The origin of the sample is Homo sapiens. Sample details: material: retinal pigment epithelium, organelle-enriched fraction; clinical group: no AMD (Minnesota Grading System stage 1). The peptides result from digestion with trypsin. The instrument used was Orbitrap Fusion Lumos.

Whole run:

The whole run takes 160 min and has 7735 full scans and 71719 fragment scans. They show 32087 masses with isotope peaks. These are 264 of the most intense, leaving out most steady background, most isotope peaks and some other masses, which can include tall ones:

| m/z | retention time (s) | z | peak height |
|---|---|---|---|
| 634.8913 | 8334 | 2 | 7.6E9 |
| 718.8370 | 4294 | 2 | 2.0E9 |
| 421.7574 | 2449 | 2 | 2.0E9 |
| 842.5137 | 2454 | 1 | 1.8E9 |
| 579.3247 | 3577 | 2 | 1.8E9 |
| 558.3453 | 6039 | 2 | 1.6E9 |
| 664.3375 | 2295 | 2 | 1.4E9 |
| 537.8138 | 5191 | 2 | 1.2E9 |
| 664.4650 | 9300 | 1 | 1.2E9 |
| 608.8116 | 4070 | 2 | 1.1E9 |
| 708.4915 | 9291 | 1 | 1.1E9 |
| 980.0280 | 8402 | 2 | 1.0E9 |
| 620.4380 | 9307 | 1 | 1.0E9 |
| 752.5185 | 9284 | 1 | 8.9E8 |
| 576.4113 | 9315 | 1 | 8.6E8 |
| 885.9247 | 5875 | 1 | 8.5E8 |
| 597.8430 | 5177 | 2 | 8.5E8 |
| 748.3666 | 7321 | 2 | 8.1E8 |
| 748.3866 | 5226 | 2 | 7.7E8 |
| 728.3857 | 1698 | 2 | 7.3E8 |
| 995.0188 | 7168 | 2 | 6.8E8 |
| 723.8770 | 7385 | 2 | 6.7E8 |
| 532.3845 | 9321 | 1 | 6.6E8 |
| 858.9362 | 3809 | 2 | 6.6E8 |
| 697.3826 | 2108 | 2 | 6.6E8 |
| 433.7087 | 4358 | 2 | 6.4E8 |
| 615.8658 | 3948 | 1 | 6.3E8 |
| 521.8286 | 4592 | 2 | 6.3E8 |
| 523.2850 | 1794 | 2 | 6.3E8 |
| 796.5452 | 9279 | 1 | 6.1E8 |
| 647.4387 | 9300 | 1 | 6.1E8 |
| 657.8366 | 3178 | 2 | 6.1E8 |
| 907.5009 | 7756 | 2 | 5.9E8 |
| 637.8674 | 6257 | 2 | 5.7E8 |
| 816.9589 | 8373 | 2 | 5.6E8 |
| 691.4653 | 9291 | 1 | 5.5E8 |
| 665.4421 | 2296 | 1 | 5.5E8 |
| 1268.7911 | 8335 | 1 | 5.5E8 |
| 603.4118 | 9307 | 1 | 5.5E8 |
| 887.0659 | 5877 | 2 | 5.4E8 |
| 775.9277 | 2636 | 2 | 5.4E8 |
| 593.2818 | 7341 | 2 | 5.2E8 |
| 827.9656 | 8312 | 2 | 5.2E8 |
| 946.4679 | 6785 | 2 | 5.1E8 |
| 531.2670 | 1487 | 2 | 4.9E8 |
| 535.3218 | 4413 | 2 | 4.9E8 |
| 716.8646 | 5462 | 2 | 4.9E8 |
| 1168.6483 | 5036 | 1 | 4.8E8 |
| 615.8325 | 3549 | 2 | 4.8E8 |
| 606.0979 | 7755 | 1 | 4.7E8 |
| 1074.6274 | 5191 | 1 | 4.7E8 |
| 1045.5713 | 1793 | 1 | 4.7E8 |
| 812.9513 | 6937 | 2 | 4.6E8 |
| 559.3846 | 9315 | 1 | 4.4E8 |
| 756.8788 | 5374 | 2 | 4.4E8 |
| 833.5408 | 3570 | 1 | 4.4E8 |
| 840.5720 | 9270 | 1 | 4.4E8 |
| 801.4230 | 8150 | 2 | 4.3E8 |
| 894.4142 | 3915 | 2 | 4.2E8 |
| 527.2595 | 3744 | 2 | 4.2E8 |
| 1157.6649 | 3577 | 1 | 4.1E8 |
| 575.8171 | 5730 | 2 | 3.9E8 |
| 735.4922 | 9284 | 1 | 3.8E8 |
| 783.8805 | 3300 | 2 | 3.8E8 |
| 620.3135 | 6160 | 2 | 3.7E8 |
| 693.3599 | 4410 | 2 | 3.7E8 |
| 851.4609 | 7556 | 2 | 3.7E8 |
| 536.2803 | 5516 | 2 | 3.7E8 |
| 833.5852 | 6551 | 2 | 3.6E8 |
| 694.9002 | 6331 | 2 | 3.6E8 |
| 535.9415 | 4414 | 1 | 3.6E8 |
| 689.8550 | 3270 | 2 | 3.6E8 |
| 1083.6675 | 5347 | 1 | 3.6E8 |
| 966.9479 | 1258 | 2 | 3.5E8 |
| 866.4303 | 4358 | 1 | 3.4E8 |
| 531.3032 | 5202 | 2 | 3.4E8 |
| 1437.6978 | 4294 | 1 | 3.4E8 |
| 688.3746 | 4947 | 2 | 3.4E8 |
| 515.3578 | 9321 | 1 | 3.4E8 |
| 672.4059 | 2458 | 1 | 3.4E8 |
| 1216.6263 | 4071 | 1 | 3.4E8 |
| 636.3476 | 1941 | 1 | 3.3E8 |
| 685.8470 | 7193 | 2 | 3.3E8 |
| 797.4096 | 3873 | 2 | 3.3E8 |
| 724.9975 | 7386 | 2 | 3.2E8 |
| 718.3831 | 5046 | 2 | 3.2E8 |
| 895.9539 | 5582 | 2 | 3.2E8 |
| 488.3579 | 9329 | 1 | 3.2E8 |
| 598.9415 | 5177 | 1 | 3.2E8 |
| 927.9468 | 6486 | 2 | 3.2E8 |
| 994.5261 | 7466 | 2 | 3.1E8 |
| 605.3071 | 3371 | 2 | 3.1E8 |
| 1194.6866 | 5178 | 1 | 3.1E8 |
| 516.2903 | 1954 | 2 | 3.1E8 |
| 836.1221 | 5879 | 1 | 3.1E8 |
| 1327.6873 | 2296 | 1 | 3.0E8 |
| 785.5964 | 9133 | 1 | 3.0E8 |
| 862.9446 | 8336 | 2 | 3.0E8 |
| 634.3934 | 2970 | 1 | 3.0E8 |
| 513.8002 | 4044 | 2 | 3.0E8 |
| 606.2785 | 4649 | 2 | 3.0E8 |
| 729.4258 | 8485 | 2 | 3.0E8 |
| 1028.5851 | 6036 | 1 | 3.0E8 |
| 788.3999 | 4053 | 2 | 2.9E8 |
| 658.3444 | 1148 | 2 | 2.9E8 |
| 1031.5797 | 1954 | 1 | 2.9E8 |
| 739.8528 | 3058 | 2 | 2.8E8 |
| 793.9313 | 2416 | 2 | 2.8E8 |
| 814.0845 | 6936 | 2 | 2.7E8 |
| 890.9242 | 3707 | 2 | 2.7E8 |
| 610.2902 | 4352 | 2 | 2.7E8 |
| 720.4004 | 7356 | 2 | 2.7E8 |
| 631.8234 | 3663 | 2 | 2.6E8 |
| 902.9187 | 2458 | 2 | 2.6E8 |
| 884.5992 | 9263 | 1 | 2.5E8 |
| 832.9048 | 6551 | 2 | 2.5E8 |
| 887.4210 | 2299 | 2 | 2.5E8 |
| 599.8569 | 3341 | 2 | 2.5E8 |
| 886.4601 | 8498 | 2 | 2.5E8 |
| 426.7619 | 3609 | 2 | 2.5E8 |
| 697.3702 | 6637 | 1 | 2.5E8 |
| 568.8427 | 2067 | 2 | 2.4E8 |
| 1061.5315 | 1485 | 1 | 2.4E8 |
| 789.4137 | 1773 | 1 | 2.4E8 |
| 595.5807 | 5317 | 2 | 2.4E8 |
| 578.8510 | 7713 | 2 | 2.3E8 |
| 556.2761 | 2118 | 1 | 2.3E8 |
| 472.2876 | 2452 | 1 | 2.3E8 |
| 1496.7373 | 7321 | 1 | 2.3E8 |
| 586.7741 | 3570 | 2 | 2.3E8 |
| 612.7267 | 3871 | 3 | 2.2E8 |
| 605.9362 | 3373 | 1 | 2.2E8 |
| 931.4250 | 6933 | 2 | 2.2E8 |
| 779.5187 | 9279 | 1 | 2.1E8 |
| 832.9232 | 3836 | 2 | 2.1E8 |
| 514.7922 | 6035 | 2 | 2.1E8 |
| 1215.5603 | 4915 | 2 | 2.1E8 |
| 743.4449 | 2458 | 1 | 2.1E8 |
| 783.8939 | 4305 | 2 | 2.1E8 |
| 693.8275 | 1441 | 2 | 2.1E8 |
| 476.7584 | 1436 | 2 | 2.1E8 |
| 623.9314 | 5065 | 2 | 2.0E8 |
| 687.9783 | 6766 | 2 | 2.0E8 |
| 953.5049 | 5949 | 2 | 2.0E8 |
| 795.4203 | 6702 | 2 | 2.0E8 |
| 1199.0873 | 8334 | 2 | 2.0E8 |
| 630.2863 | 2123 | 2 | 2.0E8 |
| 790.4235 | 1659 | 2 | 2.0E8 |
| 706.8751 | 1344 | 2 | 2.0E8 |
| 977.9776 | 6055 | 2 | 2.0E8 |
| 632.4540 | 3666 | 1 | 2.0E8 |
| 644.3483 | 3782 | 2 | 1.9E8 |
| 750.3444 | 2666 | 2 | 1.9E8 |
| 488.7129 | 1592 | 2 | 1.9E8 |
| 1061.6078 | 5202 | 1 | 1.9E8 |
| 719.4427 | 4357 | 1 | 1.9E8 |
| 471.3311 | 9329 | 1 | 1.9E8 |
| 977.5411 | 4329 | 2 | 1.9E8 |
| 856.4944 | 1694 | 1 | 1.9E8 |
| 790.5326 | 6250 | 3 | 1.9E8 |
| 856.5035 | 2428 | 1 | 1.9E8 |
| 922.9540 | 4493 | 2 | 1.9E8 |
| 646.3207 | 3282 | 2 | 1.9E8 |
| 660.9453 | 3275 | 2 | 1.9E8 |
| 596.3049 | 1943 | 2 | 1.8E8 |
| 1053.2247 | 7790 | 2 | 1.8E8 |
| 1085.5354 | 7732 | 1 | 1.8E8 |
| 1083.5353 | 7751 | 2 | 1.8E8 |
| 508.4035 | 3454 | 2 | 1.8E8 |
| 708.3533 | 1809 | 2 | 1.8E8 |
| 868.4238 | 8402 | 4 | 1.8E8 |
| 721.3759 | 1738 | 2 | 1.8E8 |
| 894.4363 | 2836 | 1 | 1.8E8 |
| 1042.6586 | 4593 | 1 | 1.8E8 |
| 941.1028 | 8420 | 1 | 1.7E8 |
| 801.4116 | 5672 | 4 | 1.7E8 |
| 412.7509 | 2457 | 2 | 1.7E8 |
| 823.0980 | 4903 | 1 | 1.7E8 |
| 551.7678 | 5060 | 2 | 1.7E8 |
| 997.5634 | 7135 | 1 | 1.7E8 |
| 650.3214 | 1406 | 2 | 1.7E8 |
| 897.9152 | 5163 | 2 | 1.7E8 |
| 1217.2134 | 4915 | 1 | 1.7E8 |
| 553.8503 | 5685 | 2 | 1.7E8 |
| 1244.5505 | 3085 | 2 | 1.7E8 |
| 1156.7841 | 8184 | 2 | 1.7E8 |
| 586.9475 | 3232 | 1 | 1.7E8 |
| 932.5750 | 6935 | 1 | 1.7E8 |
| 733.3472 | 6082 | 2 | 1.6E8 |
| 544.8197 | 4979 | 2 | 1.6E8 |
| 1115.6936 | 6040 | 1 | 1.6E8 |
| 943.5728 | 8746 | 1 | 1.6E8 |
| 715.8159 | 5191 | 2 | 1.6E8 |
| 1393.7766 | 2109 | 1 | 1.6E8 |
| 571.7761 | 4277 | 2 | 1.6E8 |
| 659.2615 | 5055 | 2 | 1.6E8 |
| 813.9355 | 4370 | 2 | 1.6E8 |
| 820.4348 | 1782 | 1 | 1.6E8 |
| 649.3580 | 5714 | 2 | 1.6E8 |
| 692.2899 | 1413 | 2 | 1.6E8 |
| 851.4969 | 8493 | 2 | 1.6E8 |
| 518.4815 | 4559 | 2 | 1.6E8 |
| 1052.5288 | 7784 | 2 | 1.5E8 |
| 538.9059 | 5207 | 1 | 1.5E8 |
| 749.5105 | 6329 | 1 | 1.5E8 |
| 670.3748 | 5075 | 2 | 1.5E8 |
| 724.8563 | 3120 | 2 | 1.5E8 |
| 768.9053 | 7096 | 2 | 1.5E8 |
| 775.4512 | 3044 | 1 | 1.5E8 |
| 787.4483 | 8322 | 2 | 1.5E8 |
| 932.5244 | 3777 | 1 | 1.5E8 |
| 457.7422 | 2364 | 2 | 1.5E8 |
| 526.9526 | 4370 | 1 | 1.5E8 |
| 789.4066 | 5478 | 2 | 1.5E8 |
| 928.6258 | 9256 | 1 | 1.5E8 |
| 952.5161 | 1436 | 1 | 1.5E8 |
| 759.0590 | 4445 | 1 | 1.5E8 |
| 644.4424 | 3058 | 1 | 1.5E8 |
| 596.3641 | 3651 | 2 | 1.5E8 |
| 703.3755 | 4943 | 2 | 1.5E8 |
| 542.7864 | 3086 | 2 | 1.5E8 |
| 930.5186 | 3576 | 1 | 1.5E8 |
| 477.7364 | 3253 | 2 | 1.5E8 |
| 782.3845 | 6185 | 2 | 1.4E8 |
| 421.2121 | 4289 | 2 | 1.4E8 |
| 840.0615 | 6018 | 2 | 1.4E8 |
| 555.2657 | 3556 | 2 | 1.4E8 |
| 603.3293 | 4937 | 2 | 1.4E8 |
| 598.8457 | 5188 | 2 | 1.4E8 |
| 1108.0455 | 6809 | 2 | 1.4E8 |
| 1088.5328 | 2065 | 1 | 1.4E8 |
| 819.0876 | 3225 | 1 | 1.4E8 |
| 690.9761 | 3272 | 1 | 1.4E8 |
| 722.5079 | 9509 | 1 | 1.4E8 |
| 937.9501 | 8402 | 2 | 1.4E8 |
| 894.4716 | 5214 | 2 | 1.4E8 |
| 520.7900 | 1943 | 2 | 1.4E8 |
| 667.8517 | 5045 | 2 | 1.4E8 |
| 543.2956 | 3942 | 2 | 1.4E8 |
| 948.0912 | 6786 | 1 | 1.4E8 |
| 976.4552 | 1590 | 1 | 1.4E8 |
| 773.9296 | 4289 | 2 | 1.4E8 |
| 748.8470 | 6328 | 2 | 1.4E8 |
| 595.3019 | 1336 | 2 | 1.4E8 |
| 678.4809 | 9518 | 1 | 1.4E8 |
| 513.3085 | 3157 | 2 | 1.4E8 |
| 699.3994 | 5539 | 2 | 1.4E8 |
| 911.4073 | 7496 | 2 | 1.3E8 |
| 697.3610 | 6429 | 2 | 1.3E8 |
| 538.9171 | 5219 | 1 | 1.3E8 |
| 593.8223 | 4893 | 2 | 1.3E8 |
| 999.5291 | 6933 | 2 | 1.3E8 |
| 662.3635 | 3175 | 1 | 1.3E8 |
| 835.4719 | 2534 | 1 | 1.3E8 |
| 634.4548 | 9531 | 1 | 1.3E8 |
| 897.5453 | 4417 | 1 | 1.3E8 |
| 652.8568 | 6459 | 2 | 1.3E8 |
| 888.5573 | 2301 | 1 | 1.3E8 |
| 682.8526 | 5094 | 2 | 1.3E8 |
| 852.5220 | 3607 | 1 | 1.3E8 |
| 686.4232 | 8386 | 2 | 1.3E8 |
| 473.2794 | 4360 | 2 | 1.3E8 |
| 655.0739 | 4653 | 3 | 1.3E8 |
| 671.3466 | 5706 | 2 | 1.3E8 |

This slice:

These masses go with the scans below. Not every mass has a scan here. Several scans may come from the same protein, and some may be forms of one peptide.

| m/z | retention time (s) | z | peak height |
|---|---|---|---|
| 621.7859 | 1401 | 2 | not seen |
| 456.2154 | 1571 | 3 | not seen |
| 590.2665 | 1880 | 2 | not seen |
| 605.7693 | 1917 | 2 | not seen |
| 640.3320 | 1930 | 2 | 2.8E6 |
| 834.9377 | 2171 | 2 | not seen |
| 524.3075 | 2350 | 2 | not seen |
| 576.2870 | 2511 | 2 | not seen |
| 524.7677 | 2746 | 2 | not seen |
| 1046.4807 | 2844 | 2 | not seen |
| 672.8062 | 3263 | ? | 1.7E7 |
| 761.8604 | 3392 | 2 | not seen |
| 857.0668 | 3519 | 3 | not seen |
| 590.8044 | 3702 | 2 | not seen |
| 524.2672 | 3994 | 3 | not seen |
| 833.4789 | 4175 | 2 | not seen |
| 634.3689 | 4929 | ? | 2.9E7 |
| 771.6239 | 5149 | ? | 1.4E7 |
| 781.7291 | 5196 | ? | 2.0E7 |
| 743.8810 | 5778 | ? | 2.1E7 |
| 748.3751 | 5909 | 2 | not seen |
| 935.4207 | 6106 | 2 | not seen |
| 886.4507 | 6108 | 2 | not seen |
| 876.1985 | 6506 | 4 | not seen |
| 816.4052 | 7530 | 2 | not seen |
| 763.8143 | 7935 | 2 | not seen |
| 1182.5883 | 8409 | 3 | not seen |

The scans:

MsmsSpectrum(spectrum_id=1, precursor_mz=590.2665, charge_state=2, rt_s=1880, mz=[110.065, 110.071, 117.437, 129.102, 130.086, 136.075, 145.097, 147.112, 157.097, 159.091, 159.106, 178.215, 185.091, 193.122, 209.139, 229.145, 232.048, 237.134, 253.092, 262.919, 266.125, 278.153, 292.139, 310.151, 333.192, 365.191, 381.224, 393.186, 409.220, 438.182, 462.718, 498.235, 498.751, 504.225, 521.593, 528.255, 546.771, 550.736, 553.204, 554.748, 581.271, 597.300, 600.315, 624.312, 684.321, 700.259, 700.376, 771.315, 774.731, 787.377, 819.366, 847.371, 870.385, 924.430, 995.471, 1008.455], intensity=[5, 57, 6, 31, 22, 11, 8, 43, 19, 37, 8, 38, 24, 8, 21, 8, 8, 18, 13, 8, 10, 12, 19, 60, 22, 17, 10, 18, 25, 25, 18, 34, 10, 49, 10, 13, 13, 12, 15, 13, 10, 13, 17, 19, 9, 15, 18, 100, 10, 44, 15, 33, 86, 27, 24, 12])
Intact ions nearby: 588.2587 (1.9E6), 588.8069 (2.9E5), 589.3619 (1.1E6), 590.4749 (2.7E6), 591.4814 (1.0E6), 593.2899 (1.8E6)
Likeliest peptide: ATHVAFDC[+57.0215]MK 99%
From: 1-acyl-sn-glycerol-3-phosphate acyltransferase epsilon (AGPAT5, Q9NUQ2)
Fragment assignments: y1 147.112, y2 278.153, y3 438.182, y4 553.204, y6 771.315, y7 870.385, y8(2+) 504.225, y9(2+) 554.748, b3 310.151, b4 409.220, y1-H2O 129.102, y1-NH3 130.086, b3-H2O 292.139, a2 145.097, a4 381.224, internal HV-CO 209.139, internal HV 237.134, imm(H) 110.071
Probably mixed in: SPAHYAGYWK [z=2] - b2 185.091, y2 333.192, b4 393.186, y5 624.312, y6 787.377, b8 847.371, y7 924.430, y8 995.471

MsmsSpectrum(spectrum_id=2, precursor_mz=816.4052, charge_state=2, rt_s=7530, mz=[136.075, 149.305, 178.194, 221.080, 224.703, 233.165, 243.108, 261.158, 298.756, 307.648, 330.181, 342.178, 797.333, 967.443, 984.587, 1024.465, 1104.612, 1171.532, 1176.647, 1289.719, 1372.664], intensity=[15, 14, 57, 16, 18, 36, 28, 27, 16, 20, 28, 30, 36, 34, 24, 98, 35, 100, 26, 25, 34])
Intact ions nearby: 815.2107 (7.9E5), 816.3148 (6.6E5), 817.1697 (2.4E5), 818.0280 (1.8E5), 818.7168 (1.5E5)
Likeliest peptide: FLSLFGGIYENESR 90%
From: Chloride channel protein 2 (CLCN2, P51788)
Fragment assignments: y6 797.333, y8 967.443, y9 1024.465, y10 1171.532, b2 261.158, b3-H2O 330.181, a2 233.165, imm(Y) 136.075

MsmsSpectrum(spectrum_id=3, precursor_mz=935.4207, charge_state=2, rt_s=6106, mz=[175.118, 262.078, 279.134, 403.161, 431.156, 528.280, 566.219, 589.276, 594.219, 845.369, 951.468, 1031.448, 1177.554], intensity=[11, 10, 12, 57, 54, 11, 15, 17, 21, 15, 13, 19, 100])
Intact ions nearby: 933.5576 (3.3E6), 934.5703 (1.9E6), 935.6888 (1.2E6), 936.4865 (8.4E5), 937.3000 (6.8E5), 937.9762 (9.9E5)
Likeliest peptide: [-17.0265]-QGDFYVPEMKETEWK 90%
From: Testis-expressed protein 264 (TEX264, Q9Y6I9)
Fragment assignments: y7 951.468, y9 1177.554, y9(2+) 589.276, b4 431.156, b5 594.219, a4 403.161

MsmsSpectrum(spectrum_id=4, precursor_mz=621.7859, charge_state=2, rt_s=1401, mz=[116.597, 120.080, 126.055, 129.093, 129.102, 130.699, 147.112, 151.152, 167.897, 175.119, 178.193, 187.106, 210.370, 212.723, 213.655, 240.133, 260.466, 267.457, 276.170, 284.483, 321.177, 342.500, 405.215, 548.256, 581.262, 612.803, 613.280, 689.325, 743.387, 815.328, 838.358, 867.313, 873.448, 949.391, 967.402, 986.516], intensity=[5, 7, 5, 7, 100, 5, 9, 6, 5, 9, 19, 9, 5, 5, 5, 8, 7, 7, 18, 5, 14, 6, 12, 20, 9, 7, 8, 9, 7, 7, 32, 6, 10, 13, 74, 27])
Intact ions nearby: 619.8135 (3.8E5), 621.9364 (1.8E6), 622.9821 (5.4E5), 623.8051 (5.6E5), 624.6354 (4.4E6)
Likeliest peptide: FKEGAEMESSK 99%
From: Nucleotide exchange factor SIL1 (SIL1, Q9H173)
Fragment assignments: y1 147.112, y3 321.177, y5 581.262, y8 838.358, y9 967.402, y10(2+) 548.256, b2 276.170, b3 405.215, y1-H2O 129.102, y9-H2O 949.391, parent-NH3(2+) 613.280, imm(F) 120.080

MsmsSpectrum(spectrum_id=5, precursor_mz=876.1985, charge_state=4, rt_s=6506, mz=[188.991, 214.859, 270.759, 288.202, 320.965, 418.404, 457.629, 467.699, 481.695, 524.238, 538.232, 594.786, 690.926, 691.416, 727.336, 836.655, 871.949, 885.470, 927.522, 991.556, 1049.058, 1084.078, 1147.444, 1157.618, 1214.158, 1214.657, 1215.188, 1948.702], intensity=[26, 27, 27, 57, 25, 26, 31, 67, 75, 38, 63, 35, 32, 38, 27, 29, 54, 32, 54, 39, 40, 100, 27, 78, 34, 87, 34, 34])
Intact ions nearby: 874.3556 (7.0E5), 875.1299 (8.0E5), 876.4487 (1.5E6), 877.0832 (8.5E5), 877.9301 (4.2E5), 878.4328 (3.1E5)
Likeliest peptide: PDDHTVC[+57.0215]HLLFANQTEKDILLRPELEELR 90%
From: NADH-cytochrome b5 reductase 3 (CYB5R3, P00387)
Fragment assignments: y2 288.202, y7 885.470, y11(2+) 690.926, y15(2+) 927.522, y16(2+) 991.556, y18(2+) 1084.078, y19(2+) 1157.618, y20(2+) 1214.158, b8(2+) 481.695, b9(2+) 538.232, b10(2+) 594.786, parent-NH3(4+) 871.949, y20(2+)+i 1214.657

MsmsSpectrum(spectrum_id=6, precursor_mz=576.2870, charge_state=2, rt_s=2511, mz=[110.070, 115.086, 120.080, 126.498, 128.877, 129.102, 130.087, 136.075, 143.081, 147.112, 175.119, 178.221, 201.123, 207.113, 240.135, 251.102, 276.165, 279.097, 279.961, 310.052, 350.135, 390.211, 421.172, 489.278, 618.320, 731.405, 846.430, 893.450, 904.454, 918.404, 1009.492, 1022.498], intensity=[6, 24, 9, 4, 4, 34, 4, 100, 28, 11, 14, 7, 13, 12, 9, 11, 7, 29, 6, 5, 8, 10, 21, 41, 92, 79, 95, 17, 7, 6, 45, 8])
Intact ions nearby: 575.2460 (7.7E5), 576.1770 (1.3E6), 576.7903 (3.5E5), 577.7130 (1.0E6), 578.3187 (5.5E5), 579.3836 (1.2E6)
Likeliest peptide: AAYDIEVNTR 99%
From: Flotillin-1 (FLOT1, O75955)
Fragment assignments: y1 175.119, y2 276.165, y3 390.211, y4 489.278, y5 618.320, y6 731.405, y7 846.430, y8 1009.492, b2 143.081, b4 421.172, a2 115.086, internal YD-CO 251.102, internal YD 279.097, internal AYD 350.135, imm(Y) 136.075

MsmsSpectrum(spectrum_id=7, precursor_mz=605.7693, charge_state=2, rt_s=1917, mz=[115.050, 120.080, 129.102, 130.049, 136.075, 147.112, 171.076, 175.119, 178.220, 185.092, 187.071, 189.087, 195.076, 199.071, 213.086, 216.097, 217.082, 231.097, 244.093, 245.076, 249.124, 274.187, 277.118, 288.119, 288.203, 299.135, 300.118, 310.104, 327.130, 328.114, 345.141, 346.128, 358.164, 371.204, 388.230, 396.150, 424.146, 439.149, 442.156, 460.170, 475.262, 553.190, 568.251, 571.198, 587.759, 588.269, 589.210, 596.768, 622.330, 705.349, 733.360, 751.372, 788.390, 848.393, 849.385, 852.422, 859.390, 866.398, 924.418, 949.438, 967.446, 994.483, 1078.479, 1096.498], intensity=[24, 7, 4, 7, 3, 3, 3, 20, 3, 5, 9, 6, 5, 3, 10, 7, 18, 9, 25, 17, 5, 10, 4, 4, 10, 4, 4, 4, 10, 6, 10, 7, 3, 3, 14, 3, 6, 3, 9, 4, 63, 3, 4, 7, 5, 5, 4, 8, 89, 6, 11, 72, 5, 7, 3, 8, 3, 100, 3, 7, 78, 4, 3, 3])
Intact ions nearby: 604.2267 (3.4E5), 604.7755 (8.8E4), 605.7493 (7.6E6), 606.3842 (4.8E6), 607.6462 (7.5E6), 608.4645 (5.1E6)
Likeliest peptide: GGETDEFSNVR 99%
From: Acyl-CoA-binding domain-containing protein 5 (ACBD5, Q5T8D3)
Fragment assignments: y1 175.119, y2 274.187, y3 388.230, y4 475.262, y5 622.330, y6 751.372, y7 866.398, y8 967.446, y9 1096.498, b2 115.050, b3 244.093, b4 345.141, b5 460.170, b6 589.210, y3-NH3 371.204, y6-H2O 733.360, y7-H2O 848.393, y8-H2O 949.438, y9-H2O 1078.479, y10-H2O(2+) 568.251, b4-H2O 327.130, b5-H2O 442.156, b6-H2O 571.198, a3 216.097, parent-H2O(2+) 596.768, internal GE 187.071, internal TD-CO 189.087, internal TD-H2O 199.071, internal ET-H2O 213.086, internal TD 217.082, internal ET 231.097, internal DE 245.076, internal EF-CO 249.124, internal EF 277.118, internal GET 288.119, imm(F) 120.080

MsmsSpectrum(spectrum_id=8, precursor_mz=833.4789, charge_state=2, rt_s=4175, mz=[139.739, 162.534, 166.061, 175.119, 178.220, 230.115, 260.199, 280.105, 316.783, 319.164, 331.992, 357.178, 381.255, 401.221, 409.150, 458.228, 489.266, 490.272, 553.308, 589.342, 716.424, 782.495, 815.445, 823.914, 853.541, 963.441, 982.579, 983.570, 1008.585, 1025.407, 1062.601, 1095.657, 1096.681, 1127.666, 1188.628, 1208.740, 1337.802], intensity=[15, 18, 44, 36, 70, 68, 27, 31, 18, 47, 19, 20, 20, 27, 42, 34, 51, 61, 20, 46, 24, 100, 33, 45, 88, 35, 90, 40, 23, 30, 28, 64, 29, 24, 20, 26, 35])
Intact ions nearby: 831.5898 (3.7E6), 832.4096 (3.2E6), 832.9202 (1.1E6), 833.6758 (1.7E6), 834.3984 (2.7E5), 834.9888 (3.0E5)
Likeliest peptide: TQVELLEAPTPALKR 99%
From: Glycogen [starch] synthase, muscle (GYS1, P13807)
Fragment assignments: y1 175.119, y7 782.495, y8 853.541, y9 982.579, y10 1095.657, y11 1208.740, y12 1337.802, b2 230.115, b4 458.228, b5-H2O 553.308, internal QVE 357.178

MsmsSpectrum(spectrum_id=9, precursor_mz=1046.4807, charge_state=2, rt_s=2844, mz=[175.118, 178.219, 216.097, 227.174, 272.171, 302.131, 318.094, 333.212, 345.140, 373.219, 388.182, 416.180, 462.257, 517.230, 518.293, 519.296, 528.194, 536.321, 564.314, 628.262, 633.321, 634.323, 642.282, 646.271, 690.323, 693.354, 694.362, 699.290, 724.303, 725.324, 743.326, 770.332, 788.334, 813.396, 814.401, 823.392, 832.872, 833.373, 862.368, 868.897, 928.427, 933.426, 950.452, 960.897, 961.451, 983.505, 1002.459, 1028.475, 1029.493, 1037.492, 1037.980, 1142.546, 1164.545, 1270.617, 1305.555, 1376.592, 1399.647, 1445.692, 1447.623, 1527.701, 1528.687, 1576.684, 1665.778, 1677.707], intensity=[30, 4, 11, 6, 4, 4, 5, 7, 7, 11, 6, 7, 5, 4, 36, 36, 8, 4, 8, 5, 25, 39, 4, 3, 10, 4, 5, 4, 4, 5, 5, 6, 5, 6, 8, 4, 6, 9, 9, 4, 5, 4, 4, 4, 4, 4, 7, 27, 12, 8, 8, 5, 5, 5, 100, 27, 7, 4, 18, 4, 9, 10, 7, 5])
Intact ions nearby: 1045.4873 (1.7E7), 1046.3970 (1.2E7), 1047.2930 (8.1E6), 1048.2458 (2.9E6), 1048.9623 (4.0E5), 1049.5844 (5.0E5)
Likeliest peptide: unassigned
A peptide near this m/z would explain some peaks: SQEATEAAPSC[+57.0215]VGDMADTPR [z=2] - y1 175.118, b2 216.097, y2 272.171, b3 345.140, y3 373.219, b4 416.180, b6 646.271, y6 690.323, y8 862.368, y12 1305.555, y13 1376.592, y14 1447.623

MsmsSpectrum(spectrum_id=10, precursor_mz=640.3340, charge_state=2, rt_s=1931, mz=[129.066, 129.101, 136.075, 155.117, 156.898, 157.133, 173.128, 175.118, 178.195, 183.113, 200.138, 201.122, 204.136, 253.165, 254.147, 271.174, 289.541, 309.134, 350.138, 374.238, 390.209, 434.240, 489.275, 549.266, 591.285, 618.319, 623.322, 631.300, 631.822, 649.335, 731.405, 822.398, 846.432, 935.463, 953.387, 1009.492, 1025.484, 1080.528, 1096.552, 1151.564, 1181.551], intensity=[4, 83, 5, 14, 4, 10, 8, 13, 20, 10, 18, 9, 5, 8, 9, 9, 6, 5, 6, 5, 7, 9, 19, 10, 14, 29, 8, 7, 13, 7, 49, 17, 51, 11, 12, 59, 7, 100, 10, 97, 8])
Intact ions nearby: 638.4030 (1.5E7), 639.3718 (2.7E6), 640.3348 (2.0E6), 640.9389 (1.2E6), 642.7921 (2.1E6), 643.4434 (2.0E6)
Compared with scan 6, this peptide measures about 128.09 Da heavier. The peaks in common include scan 6's y1, y3, y4, y5, y6, y7 and y8. Shifted by that mass: that scan's b2 to 271.174 (b3 here), b4 to 549.266 (b5 here).
Likeliest peptide: KAAYDIEVNTR 99%
From: Flotillin-1 (FLOT1, O75955)
Fragment assignments: y1 175.118, y3 390.209, y4 489.275, y5 618.319, y6 731.405, y7 846.432, y8 1009.492, y9 1080.528, y10 1151.564, b2 200.138, b3 271.174, b4 434.240, b5 549.266, b2-NH3 183.113, b3-H2O 253.165, b3-NH3 254.147, parent-NH3(2+) 631.822, imm(Y) 136.075

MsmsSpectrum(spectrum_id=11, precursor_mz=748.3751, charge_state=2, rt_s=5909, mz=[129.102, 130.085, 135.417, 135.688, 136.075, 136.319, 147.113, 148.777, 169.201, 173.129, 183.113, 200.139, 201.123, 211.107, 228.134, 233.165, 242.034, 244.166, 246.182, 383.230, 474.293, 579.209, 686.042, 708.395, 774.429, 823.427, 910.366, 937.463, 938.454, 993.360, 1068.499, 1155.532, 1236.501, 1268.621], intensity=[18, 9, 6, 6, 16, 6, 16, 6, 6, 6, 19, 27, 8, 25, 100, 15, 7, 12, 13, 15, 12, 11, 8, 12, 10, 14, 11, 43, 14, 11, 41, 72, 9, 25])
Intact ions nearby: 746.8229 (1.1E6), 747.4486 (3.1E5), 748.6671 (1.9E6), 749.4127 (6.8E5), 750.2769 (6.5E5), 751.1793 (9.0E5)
Likeliest peptide: LNLSMNDAYDIVK 99%
From: Dual specificity protein phosphatase 6 (DUSP6, Q16828)
Fragment assignments: y1 147.113, y2 246.182, y4 474.293, y6 708.395, y7 823.427, y8 937.463, y9 1068.499, y10 1155.532, y11 1268.621, b2 228.134, y1-H2O 129.102, y1-NH3 130.085, b2-NH3 211.107, a2 200.139, internal LS-CO 173.129, internal LS-H2O 183.113, internal LS 201.123, imm(Y) 136.075

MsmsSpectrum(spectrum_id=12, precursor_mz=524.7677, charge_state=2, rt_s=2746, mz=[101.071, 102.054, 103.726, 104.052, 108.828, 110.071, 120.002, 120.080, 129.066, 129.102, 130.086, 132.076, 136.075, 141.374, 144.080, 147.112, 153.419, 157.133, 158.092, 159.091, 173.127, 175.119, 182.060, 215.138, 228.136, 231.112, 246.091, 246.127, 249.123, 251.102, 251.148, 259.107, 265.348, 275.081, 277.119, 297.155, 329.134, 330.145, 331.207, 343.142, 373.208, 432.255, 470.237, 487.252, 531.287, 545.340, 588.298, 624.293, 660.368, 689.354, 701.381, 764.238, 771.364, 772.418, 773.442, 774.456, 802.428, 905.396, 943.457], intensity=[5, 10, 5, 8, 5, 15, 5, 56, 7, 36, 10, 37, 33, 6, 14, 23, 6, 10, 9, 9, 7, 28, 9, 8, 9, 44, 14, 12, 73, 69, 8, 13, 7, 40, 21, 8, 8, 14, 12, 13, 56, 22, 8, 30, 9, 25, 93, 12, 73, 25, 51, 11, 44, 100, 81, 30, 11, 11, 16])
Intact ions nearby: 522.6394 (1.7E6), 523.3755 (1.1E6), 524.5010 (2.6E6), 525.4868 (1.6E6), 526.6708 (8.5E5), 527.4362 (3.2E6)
Likeliest peptide: EFALTNPEK 99%
From: Nucleotide exchange factor SIL1 (SIL1, Q9H173)
Fragment assignments: y1 147.112, y3 373.208, y4 487.252, y5 588.298, y6 701.381, y7 772.418, b2 277.119, y1-H2O 129.102, y1-NH3 130.086, b2-H2O 259.107, b3-H2O 330.145, a1 102.054, a2 249.123, imm(F) 120.080
Probably mixed in: NC[+57.0215]IDITGVR [z=2] - y1 175.119, b2 275.081, y3 331.207, y4 432.255, y5 545.340, y6 660.368

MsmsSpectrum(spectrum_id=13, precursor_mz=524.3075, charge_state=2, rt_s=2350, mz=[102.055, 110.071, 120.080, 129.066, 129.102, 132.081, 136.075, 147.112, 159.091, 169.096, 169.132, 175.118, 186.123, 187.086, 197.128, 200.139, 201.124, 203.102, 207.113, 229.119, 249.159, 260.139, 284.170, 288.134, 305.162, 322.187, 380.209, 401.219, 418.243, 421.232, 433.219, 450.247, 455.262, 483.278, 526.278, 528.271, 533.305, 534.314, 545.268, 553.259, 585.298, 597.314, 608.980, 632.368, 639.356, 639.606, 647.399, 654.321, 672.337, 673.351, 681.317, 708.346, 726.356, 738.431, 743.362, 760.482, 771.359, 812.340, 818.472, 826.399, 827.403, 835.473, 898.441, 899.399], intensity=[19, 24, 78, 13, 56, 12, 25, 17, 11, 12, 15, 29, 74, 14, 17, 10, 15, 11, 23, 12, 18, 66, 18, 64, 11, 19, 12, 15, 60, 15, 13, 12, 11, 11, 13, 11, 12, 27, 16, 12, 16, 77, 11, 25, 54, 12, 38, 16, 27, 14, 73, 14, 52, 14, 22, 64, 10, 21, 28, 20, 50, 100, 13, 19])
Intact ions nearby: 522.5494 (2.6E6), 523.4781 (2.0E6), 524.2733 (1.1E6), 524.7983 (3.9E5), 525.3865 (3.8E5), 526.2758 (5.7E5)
Likeliest peptide: TWLILHHK 99%
From: Cytochrome b5 (CYB5A, P00167)
Fragment assignments: y1 147.112, y2 284.170, y3 421.232, y4 534.314, y5 647.399, y6 760.482, b2 288.134, b3 401.219, y1-H2O 129.102, a2 260.139, imm(H) 110.071, imm(W) 159.091

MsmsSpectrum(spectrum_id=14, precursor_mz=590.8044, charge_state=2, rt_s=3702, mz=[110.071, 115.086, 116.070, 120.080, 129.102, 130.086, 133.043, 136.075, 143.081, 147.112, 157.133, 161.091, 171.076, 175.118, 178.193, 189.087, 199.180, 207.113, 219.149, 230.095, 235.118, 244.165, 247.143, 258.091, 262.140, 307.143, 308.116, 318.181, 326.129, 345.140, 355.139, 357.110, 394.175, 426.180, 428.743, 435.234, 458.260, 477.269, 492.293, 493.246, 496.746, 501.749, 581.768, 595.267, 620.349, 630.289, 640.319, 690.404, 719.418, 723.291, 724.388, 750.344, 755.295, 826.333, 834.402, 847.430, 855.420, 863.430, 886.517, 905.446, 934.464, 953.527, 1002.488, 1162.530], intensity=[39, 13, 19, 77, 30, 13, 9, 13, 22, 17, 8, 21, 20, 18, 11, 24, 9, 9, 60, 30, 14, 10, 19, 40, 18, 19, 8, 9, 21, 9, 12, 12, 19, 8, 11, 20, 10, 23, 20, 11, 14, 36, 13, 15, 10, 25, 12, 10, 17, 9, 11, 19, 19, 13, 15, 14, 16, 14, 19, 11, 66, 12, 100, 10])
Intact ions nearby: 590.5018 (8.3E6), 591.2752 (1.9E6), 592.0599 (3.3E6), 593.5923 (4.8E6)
Likeliest peptide: FVALENISC[+57.0215]K 99%
From: Nuclear protein localization protein 4 homolog (NPLOC4, Q8TAT6)
Fragment assignments: y1 147.112, y2 307.143, y3 394.175, y6 750.344, y7 863.430, y8 934.464, b2 247.143, b3 318.181, y1-H2O 129.102, y1-NH3 130.086, a2 219.149, imm(F) 120.080, imm(C(cam)) 133.043

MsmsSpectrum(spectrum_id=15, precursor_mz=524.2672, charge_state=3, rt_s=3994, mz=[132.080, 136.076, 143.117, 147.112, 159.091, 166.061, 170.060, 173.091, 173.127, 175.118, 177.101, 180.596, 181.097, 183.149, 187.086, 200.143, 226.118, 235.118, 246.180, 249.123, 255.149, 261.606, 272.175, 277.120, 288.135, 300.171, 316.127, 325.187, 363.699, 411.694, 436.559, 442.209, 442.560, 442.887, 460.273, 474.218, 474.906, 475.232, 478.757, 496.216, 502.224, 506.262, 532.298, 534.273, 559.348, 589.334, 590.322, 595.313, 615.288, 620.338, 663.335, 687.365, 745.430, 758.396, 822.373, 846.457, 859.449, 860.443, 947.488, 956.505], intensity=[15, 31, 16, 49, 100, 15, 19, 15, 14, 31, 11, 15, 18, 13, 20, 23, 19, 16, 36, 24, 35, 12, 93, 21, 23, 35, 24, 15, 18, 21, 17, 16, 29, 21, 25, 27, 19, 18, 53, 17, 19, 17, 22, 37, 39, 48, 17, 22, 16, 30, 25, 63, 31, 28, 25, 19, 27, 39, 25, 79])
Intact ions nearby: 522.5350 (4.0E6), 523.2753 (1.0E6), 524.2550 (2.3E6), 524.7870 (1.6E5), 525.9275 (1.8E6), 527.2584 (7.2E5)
Likeliest peptide: WLWEPTAPEKGKE 99%
From: Testis-expressed protein 264 (TEX264, Q9Y6I9)
Fragment assignments: y5 590.322, y6 687.365, y7 758.396, y8 859.449, y9 956.505, y9(2+) 478.757, b2 300.171, b4 615.288, y10-H2O(2+) 534.273, a2 272.175, imm(W) 159.091

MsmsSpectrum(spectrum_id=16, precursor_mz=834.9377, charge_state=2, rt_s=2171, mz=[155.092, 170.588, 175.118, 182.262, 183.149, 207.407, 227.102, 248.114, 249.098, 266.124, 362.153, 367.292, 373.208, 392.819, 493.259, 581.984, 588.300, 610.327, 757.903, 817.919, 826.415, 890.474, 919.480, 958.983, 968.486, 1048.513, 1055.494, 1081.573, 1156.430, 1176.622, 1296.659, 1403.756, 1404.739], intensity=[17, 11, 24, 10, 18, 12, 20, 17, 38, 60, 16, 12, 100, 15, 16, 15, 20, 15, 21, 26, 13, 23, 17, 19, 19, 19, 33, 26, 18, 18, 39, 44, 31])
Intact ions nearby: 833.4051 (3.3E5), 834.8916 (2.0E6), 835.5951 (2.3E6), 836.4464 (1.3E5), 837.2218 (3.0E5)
Likeliest peptide: HQNLKEFALTNPEK 99%
From: Nucleotide exchange factor SIL1 (SIL1, Q9H173)
Fragment assignments: y3 373.208, y5 588.300, y8 919.480, y9 1048.513, y10 1176.622, y12 1403.756, b2 266.124, b4 493.259, b8 968.486, b9 1081.573, b11 1296.659, y13-NH3(2+) 757.903, b2-H2O 248.114, b2-NH3 249.098, b3-H2O 362.153, parent-NH3(2+) 826.415, internal PE 227.102

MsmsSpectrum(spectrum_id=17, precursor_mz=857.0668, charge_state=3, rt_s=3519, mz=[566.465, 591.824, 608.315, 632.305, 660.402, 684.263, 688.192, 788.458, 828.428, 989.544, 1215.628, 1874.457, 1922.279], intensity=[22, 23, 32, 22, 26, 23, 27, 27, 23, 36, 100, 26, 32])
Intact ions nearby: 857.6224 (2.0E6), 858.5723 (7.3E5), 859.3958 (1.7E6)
Likeliest peptide: GGDDGDHFTITTHPESNQGILTTR 60% or other 40%
From: Cadherin-3 (CDH3, P22223), if the peptide is right
Fragment assignments: y6 660.402, y7 788.458, y9 989.544, y11 1215.628, y11(2+) 608.315

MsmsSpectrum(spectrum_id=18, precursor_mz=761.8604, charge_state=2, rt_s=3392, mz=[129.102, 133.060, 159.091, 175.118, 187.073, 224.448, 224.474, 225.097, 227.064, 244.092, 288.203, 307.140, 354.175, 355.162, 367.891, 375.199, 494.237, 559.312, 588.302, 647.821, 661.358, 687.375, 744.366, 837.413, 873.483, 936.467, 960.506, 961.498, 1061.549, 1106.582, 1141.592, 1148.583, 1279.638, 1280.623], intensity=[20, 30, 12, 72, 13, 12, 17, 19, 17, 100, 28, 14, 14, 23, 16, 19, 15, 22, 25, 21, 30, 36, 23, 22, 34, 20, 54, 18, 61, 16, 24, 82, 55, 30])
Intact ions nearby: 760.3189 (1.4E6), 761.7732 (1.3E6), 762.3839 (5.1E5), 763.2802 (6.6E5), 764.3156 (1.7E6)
Likeliest peptide: DQMSTSSVQALAER 99%
From: Syntaxin-6 (STX6, O43752)
Fragment assignments: y1 175.118, y3 375.199, y5 559.312, y6 687.375, y8 873.483, y9 960.506, y10 1061.549, y11 1148.583, y12 1279.638, b2 244.092, b2-NH3 227.064

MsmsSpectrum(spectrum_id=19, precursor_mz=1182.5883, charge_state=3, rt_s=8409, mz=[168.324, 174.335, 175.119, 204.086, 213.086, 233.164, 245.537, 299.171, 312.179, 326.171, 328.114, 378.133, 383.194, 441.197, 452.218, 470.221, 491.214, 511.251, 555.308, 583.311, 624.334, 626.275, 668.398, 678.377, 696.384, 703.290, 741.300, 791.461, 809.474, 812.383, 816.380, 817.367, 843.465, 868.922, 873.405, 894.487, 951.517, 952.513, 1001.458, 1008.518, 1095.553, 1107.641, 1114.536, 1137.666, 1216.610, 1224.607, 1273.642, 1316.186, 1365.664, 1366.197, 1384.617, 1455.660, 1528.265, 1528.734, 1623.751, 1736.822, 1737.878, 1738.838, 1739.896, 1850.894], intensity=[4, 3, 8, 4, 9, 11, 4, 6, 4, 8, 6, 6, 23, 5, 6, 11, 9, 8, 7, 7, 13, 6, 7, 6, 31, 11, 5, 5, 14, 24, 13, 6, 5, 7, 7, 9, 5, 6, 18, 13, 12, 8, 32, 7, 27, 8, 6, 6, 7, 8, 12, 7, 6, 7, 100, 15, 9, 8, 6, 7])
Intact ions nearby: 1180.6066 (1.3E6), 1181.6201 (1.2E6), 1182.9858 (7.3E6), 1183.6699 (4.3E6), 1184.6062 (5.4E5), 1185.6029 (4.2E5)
Likeliest peptide: LFDDPDLGGAIPLGDSLLLPAAC[+57.0215]ESGGPTPSLSHR 99%
From: HCLS1-binding protein 3 (HS1BP3, Q53T59)
Fragment assignments: y1 175.119, y2 312.179, y6 696.384, y8 894.487, y9 951.517, y10 1008.518, y11 1095.553, y12 1224.607, y13 1384.617, y14 1455.660, y16 1623.751, y16(2+) 812.383, y17 1736.822, y17(2+) 868.922, y24(2+) 1216.610, y31(2+) 1528.265, b4 491.214, b6 703.290, b7 816.380, b8 873.405, b10 1001.458, b11 1114.536, y6-H2O 678.377, a2 233.164, internal DP 213.086, internal LGGA 299.171, internal PDL 326.171, internal DDP 328.114, internal PDLG 383.194, internal DPDL 441.197, internal PLGDS 470.221, internal PDLGGA 511.251, internal PLGDSL 583.311, y9+i 952.513

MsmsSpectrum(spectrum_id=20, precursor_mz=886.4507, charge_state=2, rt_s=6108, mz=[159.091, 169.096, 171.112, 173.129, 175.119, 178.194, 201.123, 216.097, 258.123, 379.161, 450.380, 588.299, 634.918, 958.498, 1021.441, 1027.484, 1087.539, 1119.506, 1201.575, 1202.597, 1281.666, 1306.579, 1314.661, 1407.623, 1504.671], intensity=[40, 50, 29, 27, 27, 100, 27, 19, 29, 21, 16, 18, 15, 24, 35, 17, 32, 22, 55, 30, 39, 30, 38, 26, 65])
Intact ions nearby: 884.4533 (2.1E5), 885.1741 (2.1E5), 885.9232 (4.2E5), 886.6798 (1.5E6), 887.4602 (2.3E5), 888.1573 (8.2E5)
Likeliest peptide: TVAWLNEQLELGNER 99%
From: Dual specificity protein phosphatase 6 (DUSP6, Q16828)
Fragment assignments: y1 175.119, y5 588.299, y8 958.498, y9 1087.539, y10 1201.575, y11 1314.661, b2 201.123, a2 173.129, imm(W) 159.091

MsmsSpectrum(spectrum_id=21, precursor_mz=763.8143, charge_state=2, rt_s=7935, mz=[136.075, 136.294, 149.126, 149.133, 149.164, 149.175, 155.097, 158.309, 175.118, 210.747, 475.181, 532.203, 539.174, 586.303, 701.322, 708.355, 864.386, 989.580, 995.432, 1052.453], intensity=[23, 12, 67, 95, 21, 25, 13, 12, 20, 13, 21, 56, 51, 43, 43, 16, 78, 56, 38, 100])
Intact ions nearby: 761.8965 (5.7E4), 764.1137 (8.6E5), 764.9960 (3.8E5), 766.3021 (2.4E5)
Likeliest peptide: [-17.0265]-QTDFGMYDYFTR 99%
From: Phosphatidylinositol 4-kinase alpha (PI4KA, P42356) (or a close relative)
Fragment assignments: y1 175.118, y4 586.303, y5 701.322, y6 864.386, y7 995.432, y8 1052.453, b4 475.181, b5 532.203, imm(Y) 136.075

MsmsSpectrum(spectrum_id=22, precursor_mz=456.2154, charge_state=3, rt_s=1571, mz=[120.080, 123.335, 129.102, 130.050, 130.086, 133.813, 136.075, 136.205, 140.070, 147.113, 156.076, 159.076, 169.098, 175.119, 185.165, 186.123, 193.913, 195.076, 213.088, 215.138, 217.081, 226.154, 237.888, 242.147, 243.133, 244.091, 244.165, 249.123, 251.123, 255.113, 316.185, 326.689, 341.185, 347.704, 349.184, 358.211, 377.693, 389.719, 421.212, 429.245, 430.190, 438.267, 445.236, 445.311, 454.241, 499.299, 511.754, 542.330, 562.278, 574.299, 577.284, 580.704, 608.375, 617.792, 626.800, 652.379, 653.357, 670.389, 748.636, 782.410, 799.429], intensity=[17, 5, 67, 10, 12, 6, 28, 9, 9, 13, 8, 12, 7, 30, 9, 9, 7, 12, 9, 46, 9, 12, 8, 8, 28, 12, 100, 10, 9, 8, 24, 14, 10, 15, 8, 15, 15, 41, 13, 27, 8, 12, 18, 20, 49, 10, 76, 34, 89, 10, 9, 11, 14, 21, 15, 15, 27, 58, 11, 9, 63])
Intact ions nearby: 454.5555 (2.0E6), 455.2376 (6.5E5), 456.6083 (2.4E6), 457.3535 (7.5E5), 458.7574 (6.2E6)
Likeliest peptide: GGETDEFSNVRR 99%
From: Acyl-CoA-binding domain-containing protein 5 (ACBD5, Q5T8D3)
Fragment assignments: y1 175.119, y5(2+) 316.185, y6(2+) 389.719, y7(2+) 454.241, y8(2+) 511.754, y9(2+) 562.278, y10(2+) 626.800, b3 244.091, y7-H2O(2+) 445.236, y10-H2O(2+) 617.792, imm(F) 120.080

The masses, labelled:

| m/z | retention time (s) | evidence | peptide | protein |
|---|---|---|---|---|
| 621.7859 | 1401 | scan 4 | FKEGAEMESSK | SIL1 |
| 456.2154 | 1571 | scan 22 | GGETDEFSNVRR | ACBD5 |
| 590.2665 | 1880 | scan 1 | ATHVAFDC[+57.0215]MK | AGPAT5 |
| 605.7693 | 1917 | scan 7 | GGETDEFSNVR | ACBD5 |
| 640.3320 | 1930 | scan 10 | KAAYDIEVNTR | FLOT1 |
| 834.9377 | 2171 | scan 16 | HQNLKEFALTNPEK | SIL1 |
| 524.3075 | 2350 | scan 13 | TWLILHHK | CYB5A |
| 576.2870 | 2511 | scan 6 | AAYDIEVNTR | FLOT1 |
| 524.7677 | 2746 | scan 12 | EFALTNPEK | SIL1 |
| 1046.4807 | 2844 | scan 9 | unlabelled | - |
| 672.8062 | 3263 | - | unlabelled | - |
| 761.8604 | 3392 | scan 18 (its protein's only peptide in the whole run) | DQMSTSSVQALAER | STX6 (rests on one peptide) |
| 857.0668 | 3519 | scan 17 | GGDDGDHFTITTHPESNQGILTTR (uncertain) | CDH3, if the peptide is right |
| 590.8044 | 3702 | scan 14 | FVALENISC[+57.0215]K | NPLOC4 |
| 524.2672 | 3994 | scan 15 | WLWEPTAPEKGKE | TEX264 |
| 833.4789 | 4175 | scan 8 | TQVELLEAPTPALKR | GYS1 |
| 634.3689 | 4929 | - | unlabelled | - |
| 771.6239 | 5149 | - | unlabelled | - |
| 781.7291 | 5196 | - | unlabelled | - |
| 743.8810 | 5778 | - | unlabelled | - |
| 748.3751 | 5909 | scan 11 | LNLSMNDAYDIVK | DUSP6 |
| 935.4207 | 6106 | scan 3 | [-17.0265]-QGDFYVPEMKETEWK | TEX264 |
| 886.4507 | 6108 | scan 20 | TVAWLNEQLELGNER | DUSP6 |
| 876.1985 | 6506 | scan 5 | PDDHTVC[+57.0215]HLLFANQTEKDILLRPELEELR | CYB5R3 |
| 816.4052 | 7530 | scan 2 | FLSLFGGIYENESR | CLCN2 |
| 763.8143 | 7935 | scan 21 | [-17.0265]-QTDFGMYDYFTR | PI4KA (or a close relative) |
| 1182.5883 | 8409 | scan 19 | LFDDPDLGGAIPLGDSLLLPAAC[+57.0215]ESGGPTPSLSHR | HS1BP3 |

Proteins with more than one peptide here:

- Scans 3 and 15: 2 peptides of Testis-expressed protein 264 (TEX264, Q9Y6I9). These scans cover residues 187-201 and 301-313 of its 313 residues.
- Scans 4, 12 and 16: 3 peptides of Nucleotide exchange factor SIL1 (SIL1, Q9H173). These scans cover residues 32-45 and 138-148 of its 461 residues.
- Scans 6 and 10: 2 peptides of Flotillin-1 (FLOT1, O75955). These scans cover residues 220-230 of its 427 residues.
- Scans 7 and 22: 2 peptides of Acyl-CoA-binding domain-containing protein 5 (ACBD5, Q5T8D3). These scans cover residues 397-408 of its 534 residues.
- Scans 11 and 20: 2 peptides of Dual specificity protein phosphatase 6 (DUSP6, Q16828). These scans cover residues 19-33 and 312-324 of its 381 residues.